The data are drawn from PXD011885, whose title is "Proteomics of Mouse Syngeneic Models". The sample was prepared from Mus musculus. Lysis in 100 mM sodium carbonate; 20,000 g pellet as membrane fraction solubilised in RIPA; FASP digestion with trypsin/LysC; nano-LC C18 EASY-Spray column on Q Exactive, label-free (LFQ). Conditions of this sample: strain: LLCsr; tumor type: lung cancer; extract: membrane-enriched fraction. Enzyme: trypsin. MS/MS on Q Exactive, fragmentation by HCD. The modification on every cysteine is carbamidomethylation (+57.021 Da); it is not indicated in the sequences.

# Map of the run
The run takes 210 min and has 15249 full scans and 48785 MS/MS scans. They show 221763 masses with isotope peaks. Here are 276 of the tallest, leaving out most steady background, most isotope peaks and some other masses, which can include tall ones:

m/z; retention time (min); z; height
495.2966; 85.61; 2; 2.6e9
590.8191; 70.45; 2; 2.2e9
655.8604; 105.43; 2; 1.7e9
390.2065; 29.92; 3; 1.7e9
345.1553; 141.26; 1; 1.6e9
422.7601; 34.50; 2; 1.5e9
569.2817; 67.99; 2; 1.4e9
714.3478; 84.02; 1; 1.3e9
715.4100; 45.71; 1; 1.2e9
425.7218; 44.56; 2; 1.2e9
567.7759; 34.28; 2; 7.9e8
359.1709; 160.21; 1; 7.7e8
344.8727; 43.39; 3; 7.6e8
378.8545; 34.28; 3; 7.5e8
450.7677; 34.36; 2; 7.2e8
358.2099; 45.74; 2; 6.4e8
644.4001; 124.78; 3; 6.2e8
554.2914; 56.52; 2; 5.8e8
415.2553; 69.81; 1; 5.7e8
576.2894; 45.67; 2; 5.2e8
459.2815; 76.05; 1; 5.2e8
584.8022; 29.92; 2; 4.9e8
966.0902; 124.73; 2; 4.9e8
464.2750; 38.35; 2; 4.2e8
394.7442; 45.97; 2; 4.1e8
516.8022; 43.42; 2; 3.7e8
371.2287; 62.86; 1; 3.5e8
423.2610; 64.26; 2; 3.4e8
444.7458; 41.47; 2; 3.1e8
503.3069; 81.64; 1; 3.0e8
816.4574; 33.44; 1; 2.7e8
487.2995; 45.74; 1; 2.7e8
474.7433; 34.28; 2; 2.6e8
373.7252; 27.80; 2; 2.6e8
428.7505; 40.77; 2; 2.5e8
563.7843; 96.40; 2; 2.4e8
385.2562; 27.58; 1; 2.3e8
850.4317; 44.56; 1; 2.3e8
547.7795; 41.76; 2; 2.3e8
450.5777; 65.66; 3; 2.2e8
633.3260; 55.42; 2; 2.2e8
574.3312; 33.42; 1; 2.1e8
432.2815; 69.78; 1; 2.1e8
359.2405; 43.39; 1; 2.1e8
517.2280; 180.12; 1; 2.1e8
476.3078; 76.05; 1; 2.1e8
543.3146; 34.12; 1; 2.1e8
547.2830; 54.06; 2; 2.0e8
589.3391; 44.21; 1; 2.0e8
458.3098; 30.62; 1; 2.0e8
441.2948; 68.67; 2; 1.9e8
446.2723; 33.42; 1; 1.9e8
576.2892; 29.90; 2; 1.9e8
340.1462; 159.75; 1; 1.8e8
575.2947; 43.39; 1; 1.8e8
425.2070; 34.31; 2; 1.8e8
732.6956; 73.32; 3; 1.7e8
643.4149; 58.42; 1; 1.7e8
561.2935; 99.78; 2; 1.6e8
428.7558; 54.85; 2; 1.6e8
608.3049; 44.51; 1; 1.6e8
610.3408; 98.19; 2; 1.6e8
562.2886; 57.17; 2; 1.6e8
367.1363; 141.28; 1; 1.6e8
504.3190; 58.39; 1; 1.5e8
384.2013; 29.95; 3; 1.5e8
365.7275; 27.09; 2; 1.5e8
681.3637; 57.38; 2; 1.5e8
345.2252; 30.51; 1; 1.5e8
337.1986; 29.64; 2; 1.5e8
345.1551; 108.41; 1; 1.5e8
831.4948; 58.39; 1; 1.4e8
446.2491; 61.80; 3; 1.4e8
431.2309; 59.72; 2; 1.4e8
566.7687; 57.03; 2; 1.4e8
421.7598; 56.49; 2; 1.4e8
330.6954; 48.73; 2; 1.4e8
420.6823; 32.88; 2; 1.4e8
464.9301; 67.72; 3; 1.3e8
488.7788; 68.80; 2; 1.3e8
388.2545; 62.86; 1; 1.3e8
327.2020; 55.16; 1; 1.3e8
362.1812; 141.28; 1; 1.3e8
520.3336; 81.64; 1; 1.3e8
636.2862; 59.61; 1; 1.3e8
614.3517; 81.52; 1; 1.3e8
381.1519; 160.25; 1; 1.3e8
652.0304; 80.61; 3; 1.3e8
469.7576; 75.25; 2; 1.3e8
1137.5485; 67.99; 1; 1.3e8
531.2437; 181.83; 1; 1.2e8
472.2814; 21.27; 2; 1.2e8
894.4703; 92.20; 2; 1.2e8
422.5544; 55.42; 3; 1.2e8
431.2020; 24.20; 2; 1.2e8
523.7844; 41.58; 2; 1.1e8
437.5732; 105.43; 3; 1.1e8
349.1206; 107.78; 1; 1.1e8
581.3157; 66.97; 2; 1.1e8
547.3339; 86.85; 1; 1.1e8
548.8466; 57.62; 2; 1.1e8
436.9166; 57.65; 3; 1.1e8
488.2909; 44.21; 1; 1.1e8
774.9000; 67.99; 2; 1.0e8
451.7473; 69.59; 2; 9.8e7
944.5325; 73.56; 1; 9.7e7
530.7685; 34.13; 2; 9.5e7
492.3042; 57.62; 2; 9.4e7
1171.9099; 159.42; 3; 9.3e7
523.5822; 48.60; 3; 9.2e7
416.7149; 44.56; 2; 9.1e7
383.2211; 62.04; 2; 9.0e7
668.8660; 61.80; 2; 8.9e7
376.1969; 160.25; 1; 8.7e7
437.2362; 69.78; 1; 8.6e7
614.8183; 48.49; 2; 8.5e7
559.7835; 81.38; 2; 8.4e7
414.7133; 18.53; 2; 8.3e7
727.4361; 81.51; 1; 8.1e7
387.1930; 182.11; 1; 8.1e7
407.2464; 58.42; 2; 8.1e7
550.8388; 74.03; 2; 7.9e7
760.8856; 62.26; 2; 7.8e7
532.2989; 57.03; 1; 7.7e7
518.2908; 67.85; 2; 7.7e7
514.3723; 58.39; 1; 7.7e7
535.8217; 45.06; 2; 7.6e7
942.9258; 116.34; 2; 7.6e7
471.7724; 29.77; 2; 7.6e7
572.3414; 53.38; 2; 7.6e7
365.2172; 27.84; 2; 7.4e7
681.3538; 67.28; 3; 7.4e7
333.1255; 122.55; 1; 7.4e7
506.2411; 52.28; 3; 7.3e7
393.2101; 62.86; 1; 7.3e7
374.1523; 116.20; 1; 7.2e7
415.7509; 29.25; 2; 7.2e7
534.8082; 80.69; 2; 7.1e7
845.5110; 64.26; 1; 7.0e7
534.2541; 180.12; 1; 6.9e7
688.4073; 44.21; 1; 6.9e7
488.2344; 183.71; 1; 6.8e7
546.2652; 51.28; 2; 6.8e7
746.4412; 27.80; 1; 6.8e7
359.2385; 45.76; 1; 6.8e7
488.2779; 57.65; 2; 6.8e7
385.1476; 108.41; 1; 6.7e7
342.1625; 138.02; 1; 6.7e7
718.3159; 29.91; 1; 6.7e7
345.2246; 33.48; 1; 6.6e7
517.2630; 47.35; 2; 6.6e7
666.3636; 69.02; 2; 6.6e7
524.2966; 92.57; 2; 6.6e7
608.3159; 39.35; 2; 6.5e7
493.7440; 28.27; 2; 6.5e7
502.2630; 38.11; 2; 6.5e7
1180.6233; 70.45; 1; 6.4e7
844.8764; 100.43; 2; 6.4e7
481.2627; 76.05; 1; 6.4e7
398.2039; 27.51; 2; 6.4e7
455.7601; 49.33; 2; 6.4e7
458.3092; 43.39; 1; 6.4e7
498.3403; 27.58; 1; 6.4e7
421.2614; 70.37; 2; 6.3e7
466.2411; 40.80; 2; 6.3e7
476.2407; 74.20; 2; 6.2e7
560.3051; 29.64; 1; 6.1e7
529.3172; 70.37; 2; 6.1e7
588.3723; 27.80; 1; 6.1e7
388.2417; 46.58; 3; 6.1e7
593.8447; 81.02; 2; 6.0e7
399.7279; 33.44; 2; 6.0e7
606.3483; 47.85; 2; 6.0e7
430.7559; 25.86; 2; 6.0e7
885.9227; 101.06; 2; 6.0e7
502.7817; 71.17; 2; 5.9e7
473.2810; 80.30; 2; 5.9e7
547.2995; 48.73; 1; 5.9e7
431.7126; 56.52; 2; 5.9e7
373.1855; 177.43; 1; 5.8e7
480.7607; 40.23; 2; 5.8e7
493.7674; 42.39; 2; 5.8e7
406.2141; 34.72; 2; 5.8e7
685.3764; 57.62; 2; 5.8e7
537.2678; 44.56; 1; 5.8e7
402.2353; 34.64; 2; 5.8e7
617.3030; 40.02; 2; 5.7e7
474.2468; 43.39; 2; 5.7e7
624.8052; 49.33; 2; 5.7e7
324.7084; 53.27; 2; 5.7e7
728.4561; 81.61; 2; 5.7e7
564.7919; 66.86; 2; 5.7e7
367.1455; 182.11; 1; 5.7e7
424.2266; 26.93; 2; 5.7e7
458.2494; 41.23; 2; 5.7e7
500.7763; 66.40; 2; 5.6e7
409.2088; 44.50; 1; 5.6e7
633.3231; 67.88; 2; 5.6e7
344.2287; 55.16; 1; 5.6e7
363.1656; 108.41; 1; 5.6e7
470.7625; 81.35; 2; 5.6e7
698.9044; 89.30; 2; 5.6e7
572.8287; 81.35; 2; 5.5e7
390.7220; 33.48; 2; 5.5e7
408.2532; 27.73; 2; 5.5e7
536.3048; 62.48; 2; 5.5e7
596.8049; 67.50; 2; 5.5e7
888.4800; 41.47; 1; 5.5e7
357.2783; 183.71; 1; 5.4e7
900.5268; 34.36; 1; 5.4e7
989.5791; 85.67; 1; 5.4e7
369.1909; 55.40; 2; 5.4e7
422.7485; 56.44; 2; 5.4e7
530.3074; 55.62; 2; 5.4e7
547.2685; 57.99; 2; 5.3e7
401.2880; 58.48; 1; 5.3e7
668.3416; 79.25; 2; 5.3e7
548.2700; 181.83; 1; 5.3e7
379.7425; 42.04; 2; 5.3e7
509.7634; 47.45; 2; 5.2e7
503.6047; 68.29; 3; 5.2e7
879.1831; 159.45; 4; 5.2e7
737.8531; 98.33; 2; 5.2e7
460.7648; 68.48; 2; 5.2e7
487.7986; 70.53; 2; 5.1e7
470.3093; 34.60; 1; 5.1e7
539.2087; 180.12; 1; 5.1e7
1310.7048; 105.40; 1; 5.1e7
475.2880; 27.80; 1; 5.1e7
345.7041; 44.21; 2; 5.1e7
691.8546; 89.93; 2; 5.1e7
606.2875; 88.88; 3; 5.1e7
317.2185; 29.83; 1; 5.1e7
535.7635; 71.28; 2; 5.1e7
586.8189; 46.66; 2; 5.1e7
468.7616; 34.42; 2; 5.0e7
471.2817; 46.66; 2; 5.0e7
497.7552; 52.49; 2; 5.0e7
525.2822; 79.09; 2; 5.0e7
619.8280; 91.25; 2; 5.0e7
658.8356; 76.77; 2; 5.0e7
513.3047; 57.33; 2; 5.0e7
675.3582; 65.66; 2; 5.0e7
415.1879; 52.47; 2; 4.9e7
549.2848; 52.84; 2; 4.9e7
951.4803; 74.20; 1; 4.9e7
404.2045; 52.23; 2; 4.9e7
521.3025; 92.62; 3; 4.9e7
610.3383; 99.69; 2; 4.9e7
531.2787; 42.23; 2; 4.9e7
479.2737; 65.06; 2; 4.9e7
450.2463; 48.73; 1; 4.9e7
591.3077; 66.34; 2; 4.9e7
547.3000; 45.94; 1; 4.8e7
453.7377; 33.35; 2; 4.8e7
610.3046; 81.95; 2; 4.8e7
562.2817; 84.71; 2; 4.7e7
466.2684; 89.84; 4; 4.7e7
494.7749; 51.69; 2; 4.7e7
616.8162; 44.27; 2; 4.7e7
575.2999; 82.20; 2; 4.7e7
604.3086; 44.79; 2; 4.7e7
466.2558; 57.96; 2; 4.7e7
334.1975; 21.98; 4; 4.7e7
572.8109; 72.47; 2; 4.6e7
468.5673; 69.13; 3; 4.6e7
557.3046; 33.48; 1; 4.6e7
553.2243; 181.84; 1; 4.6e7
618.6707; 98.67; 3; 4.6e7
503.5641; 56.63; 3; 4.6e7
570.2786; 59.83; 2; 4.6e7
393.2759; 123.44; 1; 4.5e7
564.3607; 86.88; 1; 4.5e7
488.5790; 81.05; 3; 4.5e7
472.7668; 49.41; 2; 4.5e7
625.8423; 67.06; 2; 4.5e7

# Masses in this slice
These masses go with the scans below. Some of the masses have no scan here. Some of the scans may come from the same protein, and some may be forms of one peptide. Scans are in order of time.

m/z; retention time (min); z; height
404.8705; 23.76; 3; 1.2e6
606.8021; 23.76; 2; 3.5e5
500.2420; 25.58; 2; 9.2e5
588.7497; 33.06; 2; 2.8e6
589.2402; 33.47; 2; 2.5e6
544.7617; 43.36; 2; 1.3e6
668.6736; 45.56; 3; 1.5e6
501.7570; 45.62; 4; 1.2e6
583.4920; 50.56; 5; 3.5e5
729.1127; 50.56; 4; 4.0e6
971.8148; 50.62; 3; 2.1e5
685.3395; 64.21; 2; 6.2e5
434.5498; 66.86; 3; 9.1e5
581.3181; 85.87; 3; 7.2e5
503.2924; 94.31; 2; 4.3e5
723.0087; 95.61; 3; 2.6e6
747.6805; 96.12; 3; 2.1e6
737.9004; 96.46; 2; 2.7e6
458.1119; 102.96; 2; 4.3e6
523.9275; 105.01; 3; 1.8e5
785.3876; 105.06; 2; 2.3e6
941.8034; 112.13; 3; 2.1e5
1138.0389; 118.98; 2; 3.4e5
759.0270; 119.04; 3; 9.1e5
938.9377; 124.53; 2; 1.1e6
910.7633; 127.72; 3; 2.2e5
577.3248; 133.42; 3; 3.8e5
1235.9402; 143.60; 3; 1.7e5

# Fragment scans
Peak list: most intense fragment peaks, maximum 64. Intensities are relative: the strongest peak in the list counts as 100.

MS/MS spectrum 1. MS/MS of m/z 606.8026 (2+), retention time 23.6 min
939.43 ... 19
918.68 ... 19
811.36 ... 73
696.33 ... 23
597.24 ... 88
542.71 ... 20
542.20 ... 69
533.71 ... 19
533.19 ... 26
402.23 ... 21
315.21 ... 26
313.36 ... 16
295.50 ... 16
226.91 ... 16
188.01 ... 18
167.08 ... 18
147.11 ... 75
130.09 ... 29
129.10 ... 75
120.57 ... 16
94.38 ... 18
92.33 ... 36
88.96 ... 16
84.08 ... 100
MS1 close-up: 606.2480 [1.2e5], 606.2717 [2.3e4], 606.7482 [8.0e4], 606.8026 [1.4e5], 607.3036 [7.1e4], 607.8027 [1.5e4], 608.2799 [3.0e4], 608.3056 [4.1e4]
Peak labels:
mz,ion
147.11,y1 +K
315.21,y3 +PA
402.23,y4 +S
696.33,b7
811.36,b8 +D
129.10,y1-18
130.09,y1-17
84.08,immonium K-17
ID: GRQPGAEDSPAK
Probability: 90%

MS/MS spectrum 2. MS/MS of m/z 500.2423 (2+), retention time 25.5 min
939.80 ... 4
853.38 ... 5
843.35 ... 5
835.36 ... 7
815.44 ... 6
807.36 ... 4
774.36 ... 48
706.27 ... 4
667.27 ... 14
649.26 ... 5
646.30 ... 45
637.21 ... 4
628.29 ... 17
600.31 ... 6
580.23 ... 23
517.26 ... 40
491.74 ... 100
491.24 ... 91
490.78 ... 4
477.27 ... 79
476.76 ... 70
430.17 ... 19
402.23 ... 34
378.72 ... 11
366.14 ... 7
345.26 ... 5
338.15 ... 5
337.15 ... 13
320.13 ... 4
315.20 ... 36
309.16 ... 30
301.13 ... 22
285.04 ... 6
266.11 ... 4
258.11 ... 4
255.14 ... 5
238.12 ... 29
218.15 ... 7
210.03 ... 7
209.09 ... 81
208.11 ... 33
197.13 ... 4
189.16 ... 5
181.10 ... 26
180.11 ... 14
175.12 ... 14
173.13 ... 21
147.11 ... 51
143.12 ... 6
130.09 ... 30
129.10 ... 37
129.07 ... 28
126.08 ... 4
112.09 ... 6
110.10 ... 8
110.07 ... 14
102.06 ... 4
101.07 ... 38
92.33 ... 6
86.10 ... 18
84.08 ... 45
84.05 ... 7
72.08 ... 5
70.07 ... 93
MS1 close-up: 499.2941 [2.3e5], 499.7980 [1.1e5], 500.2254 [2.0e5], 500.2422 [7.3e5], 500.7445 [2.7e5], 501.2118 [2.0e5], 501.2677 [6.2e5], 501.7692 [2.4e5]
Against scan 1, the neutral mass is about 213.12 Da lighter. The peaks in common include scan 1's y1, y3 and y4.
Peak labels:
mz,ion
147.11,y1 +K
218.15,y2 +A
315.20,y3 +P
402.23,y4 +S
517.26,y5 +D
646.30,y6 +E
774.36,y8 +GA
129.10,y1-18
130.09,y1-17
628.29,y6-18
208.11,b2-18
209.09,b2-17
266.11,b3-17
337.15,b4-17
580.23,b6-18
667.27,b7-18
835.36,b9-18
101.07,a1
255.14,a3
491.24,precursor-18(2+)
129.07,internal GA
258.11,internal GAE
70.07,immonium P
84.05,immonium E-18
84.08,immonium K-17
102.06,immonium E
491.74,precursor-18(2+) 13C
ID: QPGAEDSPAK
Probability: 99%

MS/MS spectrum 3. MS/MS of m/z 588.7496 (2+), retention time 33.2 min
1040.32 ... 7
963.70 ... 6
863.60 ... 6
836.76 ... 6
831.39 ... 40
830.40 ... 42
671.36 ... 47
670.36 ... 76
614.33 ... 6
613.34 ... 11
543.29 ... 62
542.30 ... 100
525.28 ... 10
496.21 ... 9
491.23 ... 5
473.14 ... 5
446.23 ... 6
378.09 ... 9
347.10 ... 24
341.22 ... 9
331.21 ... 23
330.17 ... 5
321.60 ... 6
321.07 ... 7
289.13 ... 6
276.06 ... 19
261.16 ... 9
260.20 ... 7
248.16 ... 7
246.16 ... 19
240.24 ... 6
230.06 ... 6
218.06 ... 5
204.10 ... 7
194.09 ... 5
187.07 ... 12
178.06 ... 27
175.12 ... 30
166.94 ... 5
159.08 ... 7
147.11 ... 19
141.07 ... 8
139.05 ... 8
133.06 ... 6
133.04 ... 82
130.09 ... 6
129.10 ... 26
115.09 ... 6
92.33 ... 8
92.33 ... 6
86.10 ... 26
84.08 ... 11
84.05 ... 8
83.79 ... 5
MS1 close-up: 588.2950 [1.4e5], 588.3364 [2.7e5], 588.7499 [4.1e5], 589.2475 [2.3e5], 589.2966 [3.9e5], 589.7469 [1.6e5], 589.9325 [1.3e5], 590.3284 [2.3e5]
Peak labels:
mz,ion
175.12,y1 +R
331.21,y3 +GV
542.30,y5 +PN
613.34,y6 +A
670.36,y7 +G
830.40,y8 +C
187.07,b2 +AD
347.10,b3 +C
525.28,y5-17
159.08,a2
378.09,internal CCG
133.04,immonium C(cam)
ID: ADCCGAPNGVR
Probability: 99%

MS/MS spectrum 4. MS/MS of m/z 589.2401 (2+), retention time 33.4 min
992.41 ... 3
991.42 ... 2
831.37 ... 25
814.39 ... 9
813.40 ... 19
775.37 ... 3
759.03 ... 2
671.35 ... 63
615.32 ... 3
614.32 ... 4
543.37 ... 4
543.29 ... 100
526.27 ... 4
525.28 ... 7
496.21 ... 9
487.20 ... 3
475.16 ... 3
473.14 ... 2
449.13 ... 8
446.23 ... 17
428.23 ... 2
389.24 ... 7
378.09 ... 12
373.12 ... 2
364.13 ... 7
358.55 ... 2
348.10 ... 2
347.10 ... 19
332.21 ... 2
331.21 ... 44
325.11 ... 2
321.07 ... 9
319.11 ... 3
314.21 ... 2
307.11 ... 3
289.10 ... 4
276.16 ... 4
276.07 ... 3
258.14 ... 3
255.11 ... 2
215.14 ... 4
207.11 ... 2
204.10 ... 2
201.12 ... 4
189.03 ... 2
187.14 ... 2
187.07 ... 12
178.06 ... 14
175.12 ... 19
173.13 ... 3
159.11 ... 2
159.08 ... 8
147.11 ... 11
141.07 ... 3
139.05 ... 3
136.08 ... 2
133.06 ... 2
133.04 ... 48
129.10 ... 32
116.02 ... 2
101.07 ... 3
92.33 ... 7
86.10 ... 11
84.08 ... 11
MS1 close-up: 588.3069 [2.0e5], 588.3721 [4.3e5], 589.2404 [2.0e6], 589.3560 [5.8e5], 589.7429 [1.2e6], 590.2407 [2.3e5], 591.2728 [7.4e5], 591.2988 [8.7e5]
Against scan 3, this peptide measures about 0.98 Da heavier. Shared peaks include scan 3's b2, b3, y1 and y3. Moved by the same mass: scan 3's y5 to 543.29, y6 to 614.32, y7 to 671.35, y8 to 831.37.
Peak labels:
mz,ion
175.12,y1 +R
331.21,y3 +GV
446.23,y4 +N[+0.9840]
543.29,y5 +P
614.32,y6 +A
671.35,y7 +G
831.37,y8 +C
991.42,y9 +C
496.21,y9(2+)
187.07,b2 +AD
347.10,b3 +C
428.23,y4-18
526.27,y5-17
159.08,a2
319.11,a3
276.07,internal DC
289.10,internal CGA
321.07,internal CC
378.09,internal CCG
449.13,internal CCGA
133.04,immonium C(cam)
992.41,y9 13C
ID: ADCCGAPN[+0.9840]GVR
Probability: 98%

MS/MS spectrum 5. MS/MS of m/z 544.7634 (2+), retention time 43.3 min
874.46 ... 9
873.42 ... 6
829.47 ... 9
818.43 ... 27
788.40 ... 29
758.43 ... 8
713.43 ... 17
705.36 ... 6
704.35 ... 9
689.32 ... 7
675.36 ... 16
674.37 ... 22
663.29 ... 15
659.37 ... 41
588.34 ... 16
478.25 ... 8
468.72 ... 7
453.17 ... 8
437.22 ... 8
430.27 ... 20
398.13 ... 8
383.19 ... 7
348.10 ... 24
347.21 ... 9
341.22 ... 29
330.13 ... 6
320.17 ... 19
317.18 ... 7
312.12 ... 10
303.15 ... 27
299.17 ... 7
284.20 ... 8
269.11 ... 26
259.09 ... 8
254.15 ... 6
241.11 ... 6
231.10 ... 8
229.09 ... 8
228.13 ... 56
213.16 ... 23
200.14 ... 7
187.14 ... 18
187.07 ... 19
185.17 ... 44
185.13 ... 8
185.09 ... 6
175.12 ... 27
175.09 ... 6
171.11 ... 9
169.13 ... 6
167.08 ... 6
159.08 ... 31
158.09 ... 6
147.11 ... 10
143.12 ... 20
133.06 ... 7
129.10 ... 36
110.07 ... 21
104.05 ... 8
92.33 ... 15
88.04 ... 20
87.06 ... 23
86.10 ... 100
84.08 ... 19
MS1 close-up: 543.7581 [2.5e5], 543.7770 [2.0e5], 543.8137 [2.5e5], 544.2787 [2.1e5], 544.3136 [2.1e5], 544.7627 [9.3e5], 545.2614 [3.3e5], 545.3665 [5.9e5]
Peak labels:
mz,ion
175.12,y1 +R
347.21,y3 +TA
674.37,y6 +MPV
187.07,b2 +DA
158.09,y1-17
398.13,b4-17
88.04,a1
159.08,a2
87.06,immonium N
104.05,immonium M
ID: DANNMPVTAR
Probability: 99%

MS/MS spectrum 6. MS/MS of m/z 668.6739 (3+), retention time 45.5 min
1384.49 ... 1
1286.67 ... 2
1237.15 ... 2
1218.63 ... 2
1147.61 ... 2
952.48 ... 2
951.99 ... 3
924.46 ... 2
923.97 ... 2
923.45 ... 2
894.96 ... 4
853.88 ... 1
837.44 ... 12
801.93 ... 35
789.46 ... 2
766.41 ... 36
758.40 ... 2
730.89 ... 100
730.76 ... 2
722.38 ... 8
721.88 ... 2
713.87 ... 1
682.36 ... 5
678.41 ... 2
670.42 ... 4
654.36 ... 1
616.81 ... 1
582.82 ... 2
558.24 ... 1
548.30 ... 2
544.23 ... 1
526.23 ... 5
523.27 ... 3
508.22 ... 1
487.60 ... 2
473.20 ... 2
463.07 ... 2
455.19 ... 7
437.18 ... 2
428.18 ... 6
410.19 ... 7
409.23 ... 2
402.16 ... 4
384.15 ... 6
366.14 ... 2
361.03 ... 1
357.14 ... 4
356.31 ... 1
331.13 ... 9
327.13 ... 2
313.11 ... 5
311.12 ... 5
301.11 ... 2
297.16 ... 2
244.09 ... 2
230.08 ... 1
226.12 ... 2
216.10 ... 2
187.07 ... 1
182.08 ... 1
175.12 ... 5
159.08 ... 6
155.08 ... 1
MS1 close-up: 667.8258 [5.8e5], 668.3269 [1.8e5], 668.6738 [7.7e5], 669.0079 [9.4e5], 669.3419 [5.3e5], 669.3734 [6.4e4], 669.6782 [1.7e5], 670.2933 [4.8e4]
Peak labels:
mz,ion
175.12,y1 +R
678.41,y5
582.82,y10(2+)
682.36,y13(2+) +GAA
730.89,y14(2+) +P
766.41,y15(2+) +A
801.93,y16(2+) +A
837.44,y17(2+) +A
894.96,y18(2+) +D
951.99,y20(2+) +GG
159.08,b2 +TG
216.10,b3 +G
331.13,b4 +D
402.16,b5 +A
473.20,b6 +A
544.23,b7 +A
548.30,y4-17
789.46,y6-18
1147.61,y10-17
1218.63,y11-17
721.88,y14-18(2+)
722.38,y14-17(2+)
313.11,b4-18
384.15,b5-18
455.19,b6-18
526.23,b7-18
155.08,internal PG
187.07,internal DA
226.12,internal APG
230.08,internal GGD
244.09,internal GDA
297.16,internal AAPG
301.11,internal GGDA
ID: TGGDAAAPGAAGTQAELPHRR
Probability: 99%

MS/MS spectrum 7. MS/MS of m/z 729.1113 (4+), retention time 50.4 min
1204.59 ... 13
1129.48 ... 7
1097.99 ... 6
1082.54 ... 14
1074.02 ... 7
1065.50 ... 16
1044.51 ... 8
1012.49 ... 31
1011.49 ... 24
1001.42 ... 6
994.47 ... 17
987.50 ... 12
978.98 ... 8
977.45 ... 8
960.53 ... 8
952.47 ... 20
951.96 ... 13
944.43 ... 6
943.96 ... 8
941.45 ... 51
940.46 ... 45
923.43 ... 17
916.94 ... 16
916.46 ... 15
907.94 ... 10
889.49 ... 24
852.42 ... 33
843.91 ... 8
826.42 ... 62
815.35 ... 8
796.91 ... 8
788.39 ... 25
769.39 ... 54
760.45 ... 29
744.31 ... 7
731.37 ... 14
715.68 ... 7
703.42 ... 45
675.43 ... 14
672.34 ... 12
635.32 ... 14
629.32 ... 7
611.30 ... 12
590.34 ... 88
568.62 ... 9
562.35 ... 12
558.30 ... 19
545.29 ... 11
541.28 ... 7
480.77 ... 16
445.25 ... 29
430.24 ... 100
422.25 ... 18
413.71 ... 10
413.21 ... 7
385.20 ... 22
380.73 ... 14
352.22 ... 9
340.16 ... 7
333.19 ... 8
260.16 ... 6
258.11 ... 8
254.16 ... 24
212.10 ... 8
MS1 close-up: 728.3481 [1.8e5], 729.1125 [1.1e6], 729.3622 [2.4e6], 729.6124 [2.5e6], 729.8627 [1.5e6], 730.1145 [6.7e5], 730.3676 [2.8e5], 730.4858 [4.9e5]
Peak labels:
mz,ion
333.19,y3 +SAR
430.24,y4 +P
558.30,y5 +Q
672.34,y6 +N
769.39,y7 +P
385.20,y7(2+)
826.42,y8 +G
413.71,y8(2+)
940.46,y9 +N
1011.49,y10 +A
1082.54,y11 +A
977.45,y18(2+)
254.16,b2 +PR
422.25,b4 +PA
260.16,b5(2+) +P
590.34,b6 +A
703.42,b7 +I
352.22,b7(2+)
760.45,b8 +G
380.73,b8(2+)
889.49,b9 +E
445.25,b9(2+)
960.53,b10 +A
480.77,b10(2+)
545.29,b11(2+) +E
1204.59,b12 +D
731.37,b14(2+) +KE
788.39,b15(2+) +N
852.42,b16(2+) +Q
568.62,b16(3+)
916.46,b17(2+) +Q
611.30,b17(3+)
951.96,b18(2+) +A
1044.51,b20(2+) +AN
715.68,b21(3+) +G
413.21,y4-17
541.28,y5-17
923.43,y9-17
994.47,y10-17
1065.50,y11-17
843.91,b16-17(2+)
907.94,b17-17(2+)
978.98,b19-17(2+)
562.35,a6
675.43,a7
212.10,internal PN
258.11,internal GEA
340.16,internal PNQ
952.47,b18(2+) 13C
ID: PRPAPAIGEAEDKENQQAANGPNQPSAR
Probability: 99%

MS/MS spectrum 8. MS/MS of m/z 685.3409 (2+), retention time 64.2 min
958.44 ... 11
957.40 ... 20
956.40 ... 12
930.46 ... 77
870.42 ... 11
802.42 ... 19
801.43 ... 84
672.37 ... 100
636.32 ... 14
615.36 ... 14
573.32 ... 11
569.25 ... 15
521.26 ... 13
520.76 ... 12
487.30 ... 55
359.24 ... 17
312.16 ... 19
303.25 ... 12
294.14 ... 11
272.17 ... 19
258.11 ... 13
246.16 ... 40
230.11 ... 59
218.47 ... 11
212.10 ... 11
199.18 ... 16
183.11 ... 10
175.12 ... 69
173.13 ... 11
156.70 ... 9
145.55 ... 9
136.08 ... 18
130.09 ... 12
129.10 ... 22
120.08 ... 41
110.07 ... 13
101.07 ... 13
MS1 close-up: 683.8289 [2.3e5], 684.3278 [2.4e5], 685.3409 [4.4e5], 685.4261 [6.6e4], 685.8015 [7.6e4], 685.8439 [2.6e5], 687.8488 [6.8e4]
Peak labels:
mz,ion
175.12,y1 +R
246.16,y2 +A
359.24,y3 +L
487.30,y4 +Q
615.36,y5 +Q
672.37,y6 +G
801.43,y7 +E
930.46,y8 +E
312.16,b3 +[-17.0265]-QVT
569.25,b5 +QE
520.76,y9-18(2+)
521.26,y9-17(2+)
294.14,b3-18
183.11,a2
212.10,internal TQ-18
230.11,internal TQ
258.11,internal QE
101.07,immonium Q
ID: [-17.0265]-QVTQEEGQQLAR
Probability: 99%

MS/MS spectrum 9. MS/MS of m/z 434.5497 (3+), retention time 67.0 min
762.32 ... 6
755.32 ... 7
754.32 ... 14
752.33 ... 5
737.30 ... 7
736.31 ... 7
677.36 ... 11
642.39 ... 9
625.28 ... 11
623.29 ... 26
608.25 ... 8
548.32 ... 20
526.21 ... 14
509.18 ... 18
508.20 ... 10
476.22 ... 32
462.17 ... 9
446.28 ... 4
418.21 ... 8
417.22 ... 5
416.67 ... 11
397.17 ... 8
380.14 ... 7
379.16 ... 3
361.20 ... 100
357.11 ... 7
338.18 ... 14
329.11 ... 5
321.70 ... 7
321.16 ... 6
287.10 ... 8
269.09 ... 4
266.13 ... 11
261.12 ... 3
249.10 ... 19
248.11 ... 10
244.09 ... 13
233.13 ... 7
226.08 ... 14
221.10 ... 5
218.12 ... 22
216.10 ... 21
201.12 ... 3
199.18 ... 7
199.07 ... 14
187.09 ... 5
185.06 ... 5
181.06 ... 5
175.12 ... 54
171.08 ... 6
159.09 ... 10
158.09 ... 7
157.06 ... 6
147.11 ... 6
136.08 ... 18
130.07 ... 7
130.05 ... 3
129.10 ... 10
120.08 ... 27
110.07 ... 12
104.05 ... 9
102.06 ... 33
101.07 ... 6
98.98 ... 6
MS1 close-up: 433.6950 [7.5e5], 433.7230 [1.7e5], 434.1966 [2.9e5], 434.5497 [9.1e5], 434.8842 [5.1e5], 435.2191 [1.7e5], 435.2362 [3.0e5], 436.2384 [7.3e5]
Peak labels:
mz,ion
175.12,y1 +R
338.18,y2 +Y
218.12,y3(2+) +P
548.32,y4 +L
677.36,y5 +E
266.13,b2 +QH
397.17,b3 +M
526.21,b4 +E
625.28,b5 +V
754.32,b6 +E
158.09,y1-17
321.16,y2-17
417.22,y3-18
418.21,y3-17
248.11,b2-18
249.10,b2-17
379.16,b3-18
380.14,b3-17
508.20,b4-18
509.18,b4-17
608.25,b5-17
736.31,b6-18
737.30,b6-17
101.07,a1
233.13,internal PY-28
261.12,internal PY
102.06,immonium E
104.05,immonium M
110.07,immonium H
136.08,immonium Y
ID: QHMEVELPYR
Probability: 99%

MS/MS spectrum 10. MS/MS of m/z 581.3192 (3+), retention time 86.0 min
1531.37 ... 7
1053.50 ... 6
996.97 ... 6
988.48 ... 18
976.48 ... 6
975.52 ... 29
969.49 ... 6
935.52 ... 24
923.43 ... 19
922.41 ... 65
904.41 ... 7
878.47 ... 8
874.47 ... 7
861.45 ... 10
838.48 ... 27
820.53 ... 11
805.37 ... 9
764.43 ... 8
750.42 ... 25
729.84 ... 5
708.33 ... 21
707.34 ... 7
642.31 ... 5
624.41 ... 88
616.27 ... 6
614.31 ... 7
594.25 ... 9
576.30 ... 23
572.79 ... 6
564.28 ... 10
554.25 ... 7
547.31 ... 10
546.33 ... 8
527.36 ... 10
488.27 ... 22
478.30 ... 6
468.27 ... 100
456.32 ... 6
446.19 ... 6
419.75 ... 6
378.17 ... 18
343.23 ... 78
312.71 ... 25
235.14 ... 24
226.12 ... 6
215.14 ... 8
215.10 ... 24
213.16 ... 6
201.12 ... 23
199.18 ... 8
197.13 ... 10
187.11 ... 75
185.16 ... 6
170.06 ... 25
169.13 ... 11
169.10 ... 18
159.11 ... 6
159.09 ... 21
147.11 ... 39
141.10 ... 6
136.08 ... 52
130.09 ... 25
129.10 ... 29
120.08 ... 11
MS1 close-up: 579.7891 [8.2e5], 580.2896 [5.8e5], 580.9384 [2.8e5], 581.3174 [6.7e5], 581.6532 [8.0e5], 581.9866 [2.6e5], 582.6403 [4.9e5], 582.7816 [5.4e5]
Peak labels:
mz,ion
147.11,y1 +K
343.23,y3 +PV
456.32,y4 +L
527.36,y5 +A
624.41,y6 +P
312.71,y6(2+)
820.53,y8 +PV
764.43,y14(2+)
215.10,b2 +DV
378.17,b3 +Y
922.41,b8
129.10,y1-18
130.09,y1-17
904.41,b8-18
187.11,a2
141.10,internal PA-28
169.10,internal PA
169.13,internal PV-28
197.13,internal PV
446.19,internal DSKD
478.30,internal PVPAL
136.08,immonium Y
ID: DVYVDSKDPVPALPVK
Probability: 99%

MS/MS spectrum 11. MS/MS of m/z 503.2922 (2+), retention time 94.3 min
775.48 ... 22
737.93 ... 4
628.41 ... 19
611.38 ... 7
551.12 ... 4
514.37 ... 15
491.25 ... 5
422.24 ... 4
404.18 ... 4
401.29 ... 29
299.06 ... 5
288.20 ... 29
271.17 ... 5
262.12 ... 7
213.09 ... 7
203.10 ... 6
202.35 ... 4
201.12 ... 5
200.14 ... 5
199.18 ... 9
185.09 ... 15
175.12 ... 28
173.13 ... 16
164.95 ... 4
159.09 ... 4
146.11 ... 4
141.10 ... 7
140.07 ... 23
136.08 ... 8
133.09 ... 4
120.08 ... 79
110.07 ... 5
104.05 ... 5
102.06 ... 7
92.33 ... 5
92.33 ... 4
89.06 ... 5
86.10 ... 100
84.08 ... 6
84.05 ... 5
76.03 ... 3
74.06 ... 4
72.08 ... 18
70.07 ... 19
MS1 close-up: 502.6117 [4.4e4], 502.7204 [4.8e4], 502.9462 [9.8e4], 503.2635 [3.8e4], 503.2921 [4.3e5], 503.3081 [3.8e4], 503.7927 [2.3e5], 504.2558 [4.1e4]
Peak labels:
mz,ion
175.12,y1 +R
288.20,y2 +L
401.29,y3 +L
514.37,y4 +L
628.41,y5 +N
775.48,y6 +F
271.17,y2-17
611.38,y5-17
213.09,b2-18
102.06,a1
203.10,a2
262.12,internal FN
74.06,immonium T
84.05,immonium E-18
86.10,immonium L/I
120.08,immonium F
ID: ETFNLLLR
Probability: 99%

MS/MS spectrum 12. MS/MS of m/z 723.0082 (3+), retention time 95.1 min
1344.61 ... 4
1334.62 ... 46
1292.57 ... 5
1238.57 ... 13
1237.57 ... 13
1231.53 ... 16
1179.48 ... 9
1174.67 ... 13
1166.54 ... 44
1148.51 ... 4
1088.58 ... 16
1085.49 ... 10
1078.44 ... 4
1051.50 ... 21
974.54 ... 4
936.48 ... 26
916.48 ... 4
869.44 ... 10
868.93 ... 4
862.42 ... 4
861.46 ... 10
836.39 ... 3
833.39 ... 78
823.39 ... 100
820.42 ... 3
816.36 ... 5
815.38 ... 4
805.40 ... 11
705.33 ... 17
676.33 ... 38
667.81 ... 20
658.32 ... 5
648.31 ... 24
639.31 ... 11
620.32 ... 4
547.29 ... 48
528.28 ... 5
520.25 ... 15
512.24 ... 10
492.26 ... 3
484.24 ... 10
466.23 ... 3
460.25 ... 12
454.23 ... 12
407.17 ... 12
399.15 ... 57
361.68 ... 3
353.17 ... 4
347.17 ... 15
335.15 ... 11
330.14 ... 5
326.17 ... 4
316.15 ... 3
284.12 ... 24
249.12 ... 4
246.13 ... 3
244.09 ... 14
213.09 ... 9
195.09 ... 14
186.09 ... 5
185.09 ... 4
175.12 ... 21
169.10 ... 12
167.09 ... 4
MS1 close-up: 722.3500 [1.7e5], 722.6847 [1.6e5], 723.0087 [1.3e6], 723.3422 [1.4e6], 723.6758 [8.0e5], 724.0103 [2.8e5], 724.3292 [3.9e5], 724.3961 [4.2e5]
Peak labels:
mz,ion
175.12,y1 +R
347.17,y3 +GD
460.25,y4 +I
547.29,y5 +S
676.33,y6 +E
823.39,y7 +F
936.48,y8 +I
1051.50,y9 +D
1166.54,y10 +D
1237.57,y11 +A
1334.62,y12 +P
667.81,y12(2+)
195.09,b2 +GH
407.17,b4 +PD
520.25,b5 +L
648.31,b6 +Q
705.33,b7 +G
353.17,b7(2+)
833.39,b8 +Q
1231.53,b12
1344.61,b13 +I
330.14,y3-17
658.32,y6-18
1148.51,y10-18
316.15,b6-17(2+)
815.38,b8-18
816.36,b8-17
167.09,a2
492.26,a5
805.40,a8
169.10,internal PA
185.09,internal PD-28
186.09,internal QG
213.09,internal PD
284.12,internal PAD
326.17,internal PDL
399.15,internal PADD
512.24,internal PADDI
639.31,internal PDLQGQ
1238.57,y11 13C
ID: GHPDLQGQPADDIFESIGDR
Probability: 99%

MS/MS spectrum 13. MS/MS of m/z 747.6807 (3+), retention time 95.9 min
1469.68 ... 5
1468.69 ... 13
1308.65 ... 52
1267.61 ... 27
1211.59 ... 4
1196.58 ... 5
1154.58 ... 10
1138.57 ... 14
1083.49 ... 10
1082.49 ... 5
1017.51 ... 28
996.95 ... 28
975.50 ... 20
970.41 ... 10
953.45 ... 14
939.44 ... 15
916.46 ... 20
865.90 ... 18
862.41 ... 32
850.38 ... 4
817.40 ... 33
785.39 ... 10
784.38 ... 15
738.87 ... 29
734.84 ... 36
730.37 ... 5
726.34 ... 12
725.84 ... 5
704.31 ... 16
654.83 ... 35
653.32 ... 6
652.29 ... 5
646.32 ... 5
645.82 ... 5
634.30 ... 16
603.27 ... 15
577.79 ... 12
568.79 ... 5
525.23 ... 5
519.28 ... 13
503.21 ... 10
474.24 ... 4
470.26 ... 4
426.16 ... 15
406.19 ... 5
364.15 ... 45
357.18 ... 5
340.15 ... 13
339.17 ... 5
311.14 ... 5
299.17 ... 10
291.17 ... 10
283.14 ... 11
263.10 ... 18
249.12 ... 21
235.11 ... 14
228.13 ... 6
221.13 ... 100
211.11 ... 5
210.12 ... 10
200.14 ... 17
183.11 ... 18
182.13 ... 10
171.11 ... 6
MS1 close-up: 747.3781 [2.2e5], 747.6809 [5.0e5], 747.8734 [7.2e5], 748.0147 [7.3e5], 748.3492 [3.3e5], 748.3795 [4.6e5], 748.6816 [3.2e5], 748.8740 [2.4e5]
Peak labels:
mz,ion
603.27,y6
704.31,y7 +T
817.40,y8 +L
916.46,y9 +V
1017.51,y10 +T
1154.58,y11 +H
577.79,y11(2+)
1211.59,y12 +G
1308.65,y13 +P
654.83,y13(2+)
1468.69,y14 +C
734.84,y14(2+)
784.38,y15(2+) +V
865.90,y16(2+) +Y
939.44,y17(2+) +F
996.95,y18(2+) +D
249.12,b2 +TF
364.15,b3 +D
568.79,y11-18(2+)
645.82,y13-18(2+)
646.32,y13-17(2+)
725.84,y14-18(2+)
726.34,y14-17(2+)
221.13,a2
235.11,internal FD-28
263.10,internal FD
283.14,internal FY-28
311.14,internal FY
426.16,internal DFY
525.23,internal DFYV
ID: TFDFYVCPGHTVLTGCGGPR
Probability: 75%
Could also be: something else (25%)

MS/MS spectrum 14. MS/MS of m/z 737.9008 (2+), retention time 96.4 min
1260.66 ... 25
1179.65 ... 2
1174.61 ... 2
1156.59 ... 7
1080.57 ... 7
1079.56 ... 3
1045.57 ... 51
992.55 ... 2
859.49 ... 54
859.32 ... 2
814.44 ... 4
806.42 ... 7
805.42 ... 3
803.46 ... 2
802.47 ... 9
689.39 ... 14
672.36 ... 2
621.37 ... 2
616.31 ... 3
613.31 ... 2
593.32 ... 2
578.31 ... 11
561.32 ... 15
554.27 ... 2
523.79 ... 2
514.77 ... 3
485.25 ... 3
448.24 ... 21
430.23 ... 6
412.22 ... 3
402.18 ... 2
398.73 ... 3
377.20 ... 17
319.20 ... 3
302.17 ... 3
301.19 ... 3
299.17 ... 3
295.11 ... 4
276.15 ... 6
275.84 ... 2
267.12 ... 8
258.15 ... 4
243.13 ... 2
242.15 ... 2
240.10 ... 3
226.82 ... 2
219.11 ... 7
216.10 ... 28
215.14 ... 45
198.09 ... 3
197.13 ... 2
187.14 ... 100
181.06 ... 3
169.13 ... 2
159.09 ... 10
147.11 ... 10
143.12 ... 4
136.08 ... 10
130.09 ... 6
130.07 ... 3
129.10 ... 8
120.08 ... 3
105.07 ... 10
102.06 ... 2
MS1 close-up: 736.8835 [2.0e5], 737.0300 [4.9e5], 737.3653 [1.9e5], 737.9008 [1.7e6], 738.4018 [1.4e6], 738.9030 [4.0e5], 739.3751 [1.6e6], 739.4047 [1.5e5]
Peak labels:
mz,ion
147.11,y1 +K
276.15,y2 +E
377.20,y3 +T
448.24,y4 +A
561.32,y5 +I
689.39,y6 +Q
802.47,y7 +L
859.49,y8 +G
1045.57,y9 +W
1260.66,y11 +SQ
215.14,b2 +TL
302.17,b3 +S
430.23,b4 +Q
616.31,b5 +W
129.10,y1-18
130.09,y1-17
258.15,y2-18
672.36,y6-17
514.77,y9-17(2+)
1156.59,y10-17
578.31,y10-18(2+)
197.13,b2-18
412.22,b4-18
1080.57,b10-18
187.14,a2
198.09,internal SQ-18
216.10,internal SQ
242.15,internal LQ
299.17,internal GLQ
402.18,internal SQW
485.25,internal QWGL
102.06,immonium E
159.09,immonium W
ID: TLSQWGLQIATEK
Probability: 99%

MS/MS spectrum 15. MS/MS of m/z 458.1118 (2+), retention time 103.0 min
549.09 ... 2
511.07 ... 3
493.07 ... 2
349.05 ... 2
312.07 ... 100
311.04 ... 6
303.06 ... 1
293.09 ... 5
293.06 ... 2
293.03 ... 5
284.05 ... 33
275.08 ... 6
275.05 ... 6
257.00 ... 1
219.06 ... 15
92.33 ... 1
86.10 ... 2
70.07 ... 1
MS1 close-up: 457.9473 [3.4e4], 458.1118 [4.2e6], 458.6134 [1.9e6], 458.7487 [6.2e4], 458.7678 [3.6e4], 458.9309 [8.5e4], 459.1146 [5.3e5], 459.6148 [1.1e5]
Peak labels: none
ID: no reliable match

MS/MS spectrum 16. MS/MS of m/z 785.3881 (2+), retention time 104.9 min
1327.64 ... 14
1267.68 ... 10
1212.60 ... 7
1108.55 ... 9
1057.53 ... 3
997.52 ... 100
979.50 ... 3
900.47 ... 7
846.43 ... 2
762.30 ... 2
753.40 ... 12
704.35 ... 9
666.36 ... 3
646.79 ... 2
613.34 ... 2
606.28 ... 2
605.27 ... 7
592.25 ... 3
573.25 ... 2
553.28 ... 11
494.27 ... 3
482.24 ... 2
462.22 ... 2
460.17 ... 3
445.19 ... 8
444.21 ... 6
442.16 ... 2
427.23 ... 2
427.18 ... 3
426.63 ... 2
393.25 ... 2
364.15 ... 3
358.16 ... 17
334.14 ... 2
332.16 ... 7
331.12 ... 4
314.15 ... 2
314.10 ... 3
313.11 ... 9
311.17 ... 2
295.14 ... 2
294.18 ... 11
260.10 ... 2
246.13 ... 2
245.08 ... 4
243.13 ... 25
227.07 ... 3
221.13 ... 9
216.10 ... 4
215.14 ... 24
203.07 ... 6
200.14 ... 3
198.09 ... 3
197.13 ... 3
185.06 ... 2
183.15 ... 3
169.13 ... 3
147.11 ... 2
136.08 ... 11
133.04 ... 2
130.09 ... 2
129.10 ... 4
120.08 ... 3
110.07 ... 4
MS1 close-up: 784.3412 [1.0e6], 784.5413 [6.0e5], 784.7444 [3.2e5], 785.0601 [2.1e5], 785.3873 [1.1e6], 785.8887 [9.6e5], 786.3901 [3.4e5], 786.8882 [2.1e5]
Peak labels:
mz,ion
147.11,y1 +K
294.18,y2 +F
393.25,y3 +V
553.28,y4 +C
666.36,y5 +L
753.40,y6 +S
900.47,y7 +F
997.52,y8 +P
1212.60,y10 +SQ
1327.64,y11 +D
243.13,b2 +IE
358.16,b3 +D
445.19,b4 +S
573.25,b5 +Q
129.10,y1-18
130.09,y1-17
979.50,y8-18
1108.55,y9-17
427.18,b4-18
215.14,a2
185.06,internal DS-18
198.09,internal SQ-18
203.07,internal DS
216.10,internal SQ
227.07,internal ED-18
245.08,internal ED
260.10,internal CV
313.11,internal DSQ-18
314.15,internal PFS-18
331.12,internal DSQ
332.16,internal PFS
460.17,internal EDSQ
605.27,internal PFSLC
704.35,internal PFSLCV
120.08,immonium F
133.04,immonium C(cam)
ID: IEDSQPFSLCVFK
Probability: 99%

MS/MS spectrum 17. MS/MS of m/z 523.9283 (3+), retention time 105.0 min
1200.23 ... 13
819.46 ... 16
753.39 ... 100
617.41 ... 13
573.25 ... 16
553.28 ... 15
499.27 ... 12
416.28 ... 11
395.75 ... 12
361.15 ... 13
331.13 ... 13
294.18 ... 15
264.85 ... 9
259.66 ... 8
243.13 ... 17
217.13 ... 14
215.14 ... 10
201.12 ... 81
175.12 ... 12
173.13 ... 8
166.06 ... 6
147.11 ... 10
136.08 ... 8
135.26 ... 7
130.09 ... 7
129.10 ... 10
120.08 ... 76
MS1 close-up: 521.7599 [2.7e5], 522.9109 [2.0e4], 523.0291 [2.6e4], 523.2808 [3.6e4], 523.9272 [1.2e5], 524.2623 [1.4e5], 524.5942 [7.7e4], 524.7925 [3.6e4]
Same neutral mass as scan 16, at another charge and at about the same time. The peaks in common include scan 16's b2, b5, y1, y2, y4 and y6.
Peak labels:
mz,ion
147.11,y1 +K
294.18,y2 +F
553.28,y4 +CV
753.39,y6 +SL
499.27,y8(2+) +PF
243.13,b2 +IE
573.25,b5 +DSQ
129.10,y1-18
130.09,y1-17
215.14,a2
173.13,internal SL-28
201.12,internal SL
331.13,internal DSQ
361.15,internal SLC
120.08,immonium F
ID: IEDSQPFSLCVFK
Probability: 99%

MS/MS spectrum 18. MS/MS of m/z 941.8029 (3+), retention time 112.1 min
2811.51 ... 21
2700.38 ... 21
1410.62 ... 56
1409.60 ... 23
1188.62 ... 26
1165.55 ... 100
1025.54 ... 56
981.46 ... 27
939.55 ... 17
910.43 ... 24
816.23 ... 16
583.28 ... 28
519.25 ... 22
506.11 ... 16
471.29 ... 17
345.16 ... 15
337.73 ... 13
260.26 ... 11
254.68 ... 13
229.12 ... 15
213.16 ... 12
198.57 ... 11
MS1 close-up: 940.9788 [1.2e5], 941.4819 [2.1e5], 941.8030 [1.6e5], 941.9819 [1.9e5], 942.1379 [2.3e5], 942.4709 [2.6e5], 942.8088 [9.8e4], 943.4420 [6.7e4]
Peak labels:
mz,ion
519.25,y4
910.43,y7 +YLD
981.46,y8 +A
1165.55,y10 +PS
583.28,y10(2+)
345.16,b3 +ALC
1025.54,b10
1188.62,b11 +Y
229.12,internal ID
ID: ALCLGKPADVYLIDEPSAYLDSEQR
Probability: 90%

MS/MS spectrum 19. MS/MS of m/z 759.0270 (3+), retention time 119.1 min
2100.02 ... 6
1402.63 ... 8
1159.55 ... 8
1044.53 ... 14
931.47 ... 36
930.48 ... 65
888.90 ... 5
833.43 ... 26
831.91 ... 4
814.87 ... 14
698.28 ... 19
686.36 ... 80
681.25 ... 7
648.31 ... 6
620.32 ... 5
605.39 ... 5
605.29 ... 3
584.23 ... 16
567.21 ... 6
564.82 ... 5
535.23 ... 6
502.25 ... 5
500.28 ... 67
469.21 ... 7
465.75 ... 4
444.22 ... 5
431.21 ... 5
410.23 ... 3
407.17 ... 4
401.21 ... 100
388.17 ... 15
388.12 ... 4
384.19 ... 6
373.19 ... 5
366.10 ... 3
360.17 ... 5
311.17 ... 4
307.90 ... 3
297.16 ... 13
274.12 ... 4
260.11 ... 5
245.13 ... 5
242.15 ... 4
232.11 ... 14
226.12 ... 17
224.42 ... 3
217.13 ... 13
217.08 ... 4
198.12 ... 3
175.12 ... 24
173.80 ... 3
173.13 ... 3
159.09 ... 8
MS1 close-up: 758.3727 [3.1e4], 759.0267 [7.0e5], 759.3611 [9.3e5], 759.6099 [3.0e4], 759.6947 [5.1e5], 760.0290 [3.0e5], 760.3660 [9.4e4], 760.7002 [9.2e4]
Peak labels:
mz,ion
175.12,y1 +R
401.21,y3 +PE
500.28,y4 +V
686.36,y5 +W
833.43,y6 +F
930.48,y7 +P
465.75,y7(2+)
1044.53,y8 +N
1159.55,y9 +D
1402.63,y11 +NE
242.15,b3 +GAI
648.31,b6 +CVF
384.19,y3-17
620.32,a6
198.12,internal PQ-28
217.13,internal FP-28
226.12,internal PQ
232.11,internal CV-28
245.13,internal FP
260.11,internal CV
274.12,internal IC
373.19,internal ICV
407.17,internal CVF
431.21,internal PFW
469.21,internal PQNE
584.23,internal PQNED
698.28,internal PQNEDN
159.09,immonium W
ID: GAICVFPQNEDNPFWVPER
Probability: 99%

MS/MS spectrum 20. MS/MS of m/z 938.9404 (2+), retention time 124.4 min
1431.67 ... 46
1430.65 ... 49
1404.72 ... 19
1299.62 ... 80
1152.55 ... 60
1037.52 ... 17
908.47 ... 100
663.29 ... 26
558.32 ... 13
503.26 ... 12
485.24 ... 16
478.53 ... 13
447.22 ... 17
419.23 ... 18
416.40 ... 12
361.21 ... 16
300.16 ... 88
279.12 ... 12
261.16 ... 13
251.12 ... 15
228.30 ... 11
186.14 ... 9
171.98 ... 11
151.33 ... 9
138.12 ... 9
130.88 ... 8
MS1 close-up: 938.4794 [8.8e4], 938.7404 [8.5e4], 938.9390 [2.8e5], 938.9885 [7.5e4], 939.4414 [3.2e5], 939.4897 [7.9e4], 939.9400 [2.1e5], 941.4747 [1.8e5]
Peak labels:
mz,ion
361.21,y3 +DVK
908.47,y8
1037.52,y9 +E
1152.55,y10 +D
1299.62,y11 +F
1430.65,y12 +M
300.16,b3 +ADI
447.22,b4 +F
419.23,a4
251.12,internal FM-28
261.16,internal IF
279.12,internal FM
ID: ADIFMFDEPSSYLDVK
Probability: 90%

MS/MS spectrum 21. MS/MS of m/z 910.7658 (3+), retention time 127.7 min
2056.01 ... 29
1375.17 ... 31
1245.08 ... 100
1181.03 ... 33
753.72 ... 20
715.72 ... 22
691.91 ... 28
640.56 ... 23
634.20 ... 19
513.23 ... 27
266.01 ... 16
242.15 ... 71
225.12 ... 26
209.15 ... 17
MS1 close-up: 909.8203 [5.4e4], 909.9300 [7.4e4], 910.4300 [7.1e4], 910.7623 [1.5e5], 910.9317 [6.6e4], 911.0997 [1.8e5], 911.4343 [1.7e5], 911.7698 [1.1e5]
Peak labels:
mz,ion
1181.03,y20(2+)
1245.08,y21(2+) +Q
242.15,b3 +IGA
ID: IGAQSHGDNSCGIEIVCKDMRNLR
Probability: 60%
Could also be: something else (40%)

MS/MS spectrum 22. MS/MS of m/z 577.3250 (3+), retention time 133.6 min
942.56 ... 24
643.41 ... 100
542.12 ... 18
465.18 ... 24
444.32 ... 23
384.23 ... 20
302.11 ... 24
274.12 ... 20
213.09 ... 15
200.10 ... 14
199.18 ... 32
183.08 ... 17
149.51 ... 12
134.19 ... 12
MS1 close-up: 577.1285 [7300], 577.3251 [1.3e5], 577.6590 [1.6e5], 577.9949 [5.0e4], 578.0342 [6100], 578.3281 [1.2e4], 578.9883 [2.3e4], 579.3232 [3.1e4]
Peak labels:
mz,ion
444.32,y4
643.41,y6 +AQ
942.56,y9 +DAI
199.18,a2
200.10,internal AQ
213.09,internal PD
274.12,internal DW-28
302.11,internal DW
384.23,internal AIAQ
465.18,internal DWY
ID: IIDWYPDAIAQLALK
Probability: 60%
Could also be: something else (40%)

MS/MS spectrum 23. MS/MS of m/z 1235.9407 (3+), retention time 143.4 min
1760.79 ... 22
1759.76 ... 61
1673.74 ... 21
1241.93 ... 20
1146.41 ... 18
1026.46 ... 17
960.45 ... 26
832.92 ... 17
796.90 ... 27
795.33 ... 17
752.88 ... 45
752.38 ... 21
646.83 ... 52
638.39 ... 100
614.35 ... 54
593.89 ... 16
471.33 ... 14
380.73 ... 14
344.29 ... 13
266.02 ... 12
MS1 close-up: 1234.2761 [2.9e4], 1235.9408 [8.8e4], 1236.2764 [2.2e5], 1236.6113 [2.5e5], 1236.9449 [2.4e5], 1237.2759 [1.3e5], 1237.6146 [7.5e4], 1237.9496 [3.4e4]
Peak labels:
mz,ion
614.35,y6
960.45,y9 +GCE
1759.76,y16
638.39,b7
ID: SPGLLAVPPEEMAASAAAAIVSPEEELDGCEPEAIGK
Probability: 60%
Could also be: something else (40%)

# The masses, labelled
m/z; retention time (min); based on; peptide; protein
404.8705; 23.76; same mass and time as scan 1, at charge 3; GRQPGAEDSPAK; Sgpp1
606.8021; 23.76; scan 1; GRQPGAEDSPAK; Sgpp1
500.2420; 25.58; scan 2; QPGAEDSPAK; Sgpp1
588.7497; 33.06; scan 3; ADCCGAPNGVR; Sgpp1
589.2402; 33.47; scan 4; ADCCGAPN[+0.9840]GVR; Sgpp1
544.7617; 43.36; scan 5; DANNMPVTAR; a variant or close relative of Prdx6
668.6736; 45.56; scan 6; TGGDAAAPGAAGTQAELPHRR; Lman1
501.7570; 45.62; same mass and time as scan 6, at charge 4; TGGDAAAPGAAGTQAELPHRR; Lman1
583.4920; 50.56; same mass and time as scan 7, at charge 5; PRPAPAIGEAEDKENQQAANGPNQPSAR; Ybx3
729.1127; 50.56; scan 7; PRPAPAIGEAEDKENQQAANGPNQPSAR; Ybx3
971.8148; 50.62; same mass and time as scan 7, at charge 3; PRPAPAIGEAEDKENQQAANGPNQPSAR; Ybx3
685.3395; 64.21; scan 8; [-17.0265]-QVTQEEGQQLAR; Rras2
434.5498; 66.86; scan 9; QHMEVELPYR; Sgpp1
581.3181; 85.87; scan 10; DVYVDSKDPVPALPVK; Ndufaf4
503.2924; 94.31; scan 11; ETFNLLLR; Dhrs13
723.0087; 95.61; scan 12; GHPDLQGQPADDIFESIGDR; Lman1
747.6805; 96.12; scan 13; TFDFYVCPGHTVLTGCGGPR (uncertain); -
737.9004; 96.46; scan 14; TLSQWGLQIATEK; gag-pol
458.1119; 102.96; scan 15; not assigned; -
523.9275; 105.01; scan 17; IEDSQPFSLCVFK; gag-pol
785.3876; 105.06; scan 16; IEDSQPFSLCVFK; gag-pol
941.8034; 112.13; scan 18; ALCLGKPADVYLIDEPSAYLDSEQR; Abce1
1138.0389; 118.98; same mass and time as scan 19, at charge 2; GAICVFPQNEDNPFWVPER; gag-pol
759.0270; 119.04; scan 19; GAICVFPQNEDNPFWVPER; gag-pol
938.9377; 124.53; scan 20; ADIFMFDEPSSYLDVK; Abce1
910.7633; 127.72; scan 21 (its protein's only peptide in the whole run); IGAQSHGDNSCGIEIVCKDMRNLR (uncertain); Mtmr1, if the peptide is right (rests on one peptide)
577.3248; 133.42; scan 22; IIDWYPDAIAQLALK (uncertain); gag-pol, if the peptide is right
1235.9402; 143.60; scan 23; SPGLLAVPPEEMAASAAAAIVSPEEELDGCEPEAIGK (uncertain); Mcl1, if the peptide is right

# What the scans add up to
- Scans 1, 2, 3, 4 and 9: 4 peptides of Sphingosine-1-phosphate phosphatase 1 (Sgpp1, Q9JI99). These scans cover residues 57-79 and 396-405 of its 430 residues.
- Scans 6 and 12: 2 peptides of Protein ERGIC-53 (Lman1, Q9D0F3). These scans cover residues 33-53 and 318-337 of its 517 residues.
- Scans 14, 16, 17 and 19: 3 peptides of Putative gag-pol protein (gag-pol, A0A346I7J8). These scans cover residues 386-398, 498-510 and 1004-1022 of its 1067 residues. Scan 22 may belong here too.
- Scans 18 and 20: 2 peptides of ATP-binding cassette sub-family E member 1 (Abce1, P61222). These scans cover residues 235-250 and 473-497 of its 599 residues.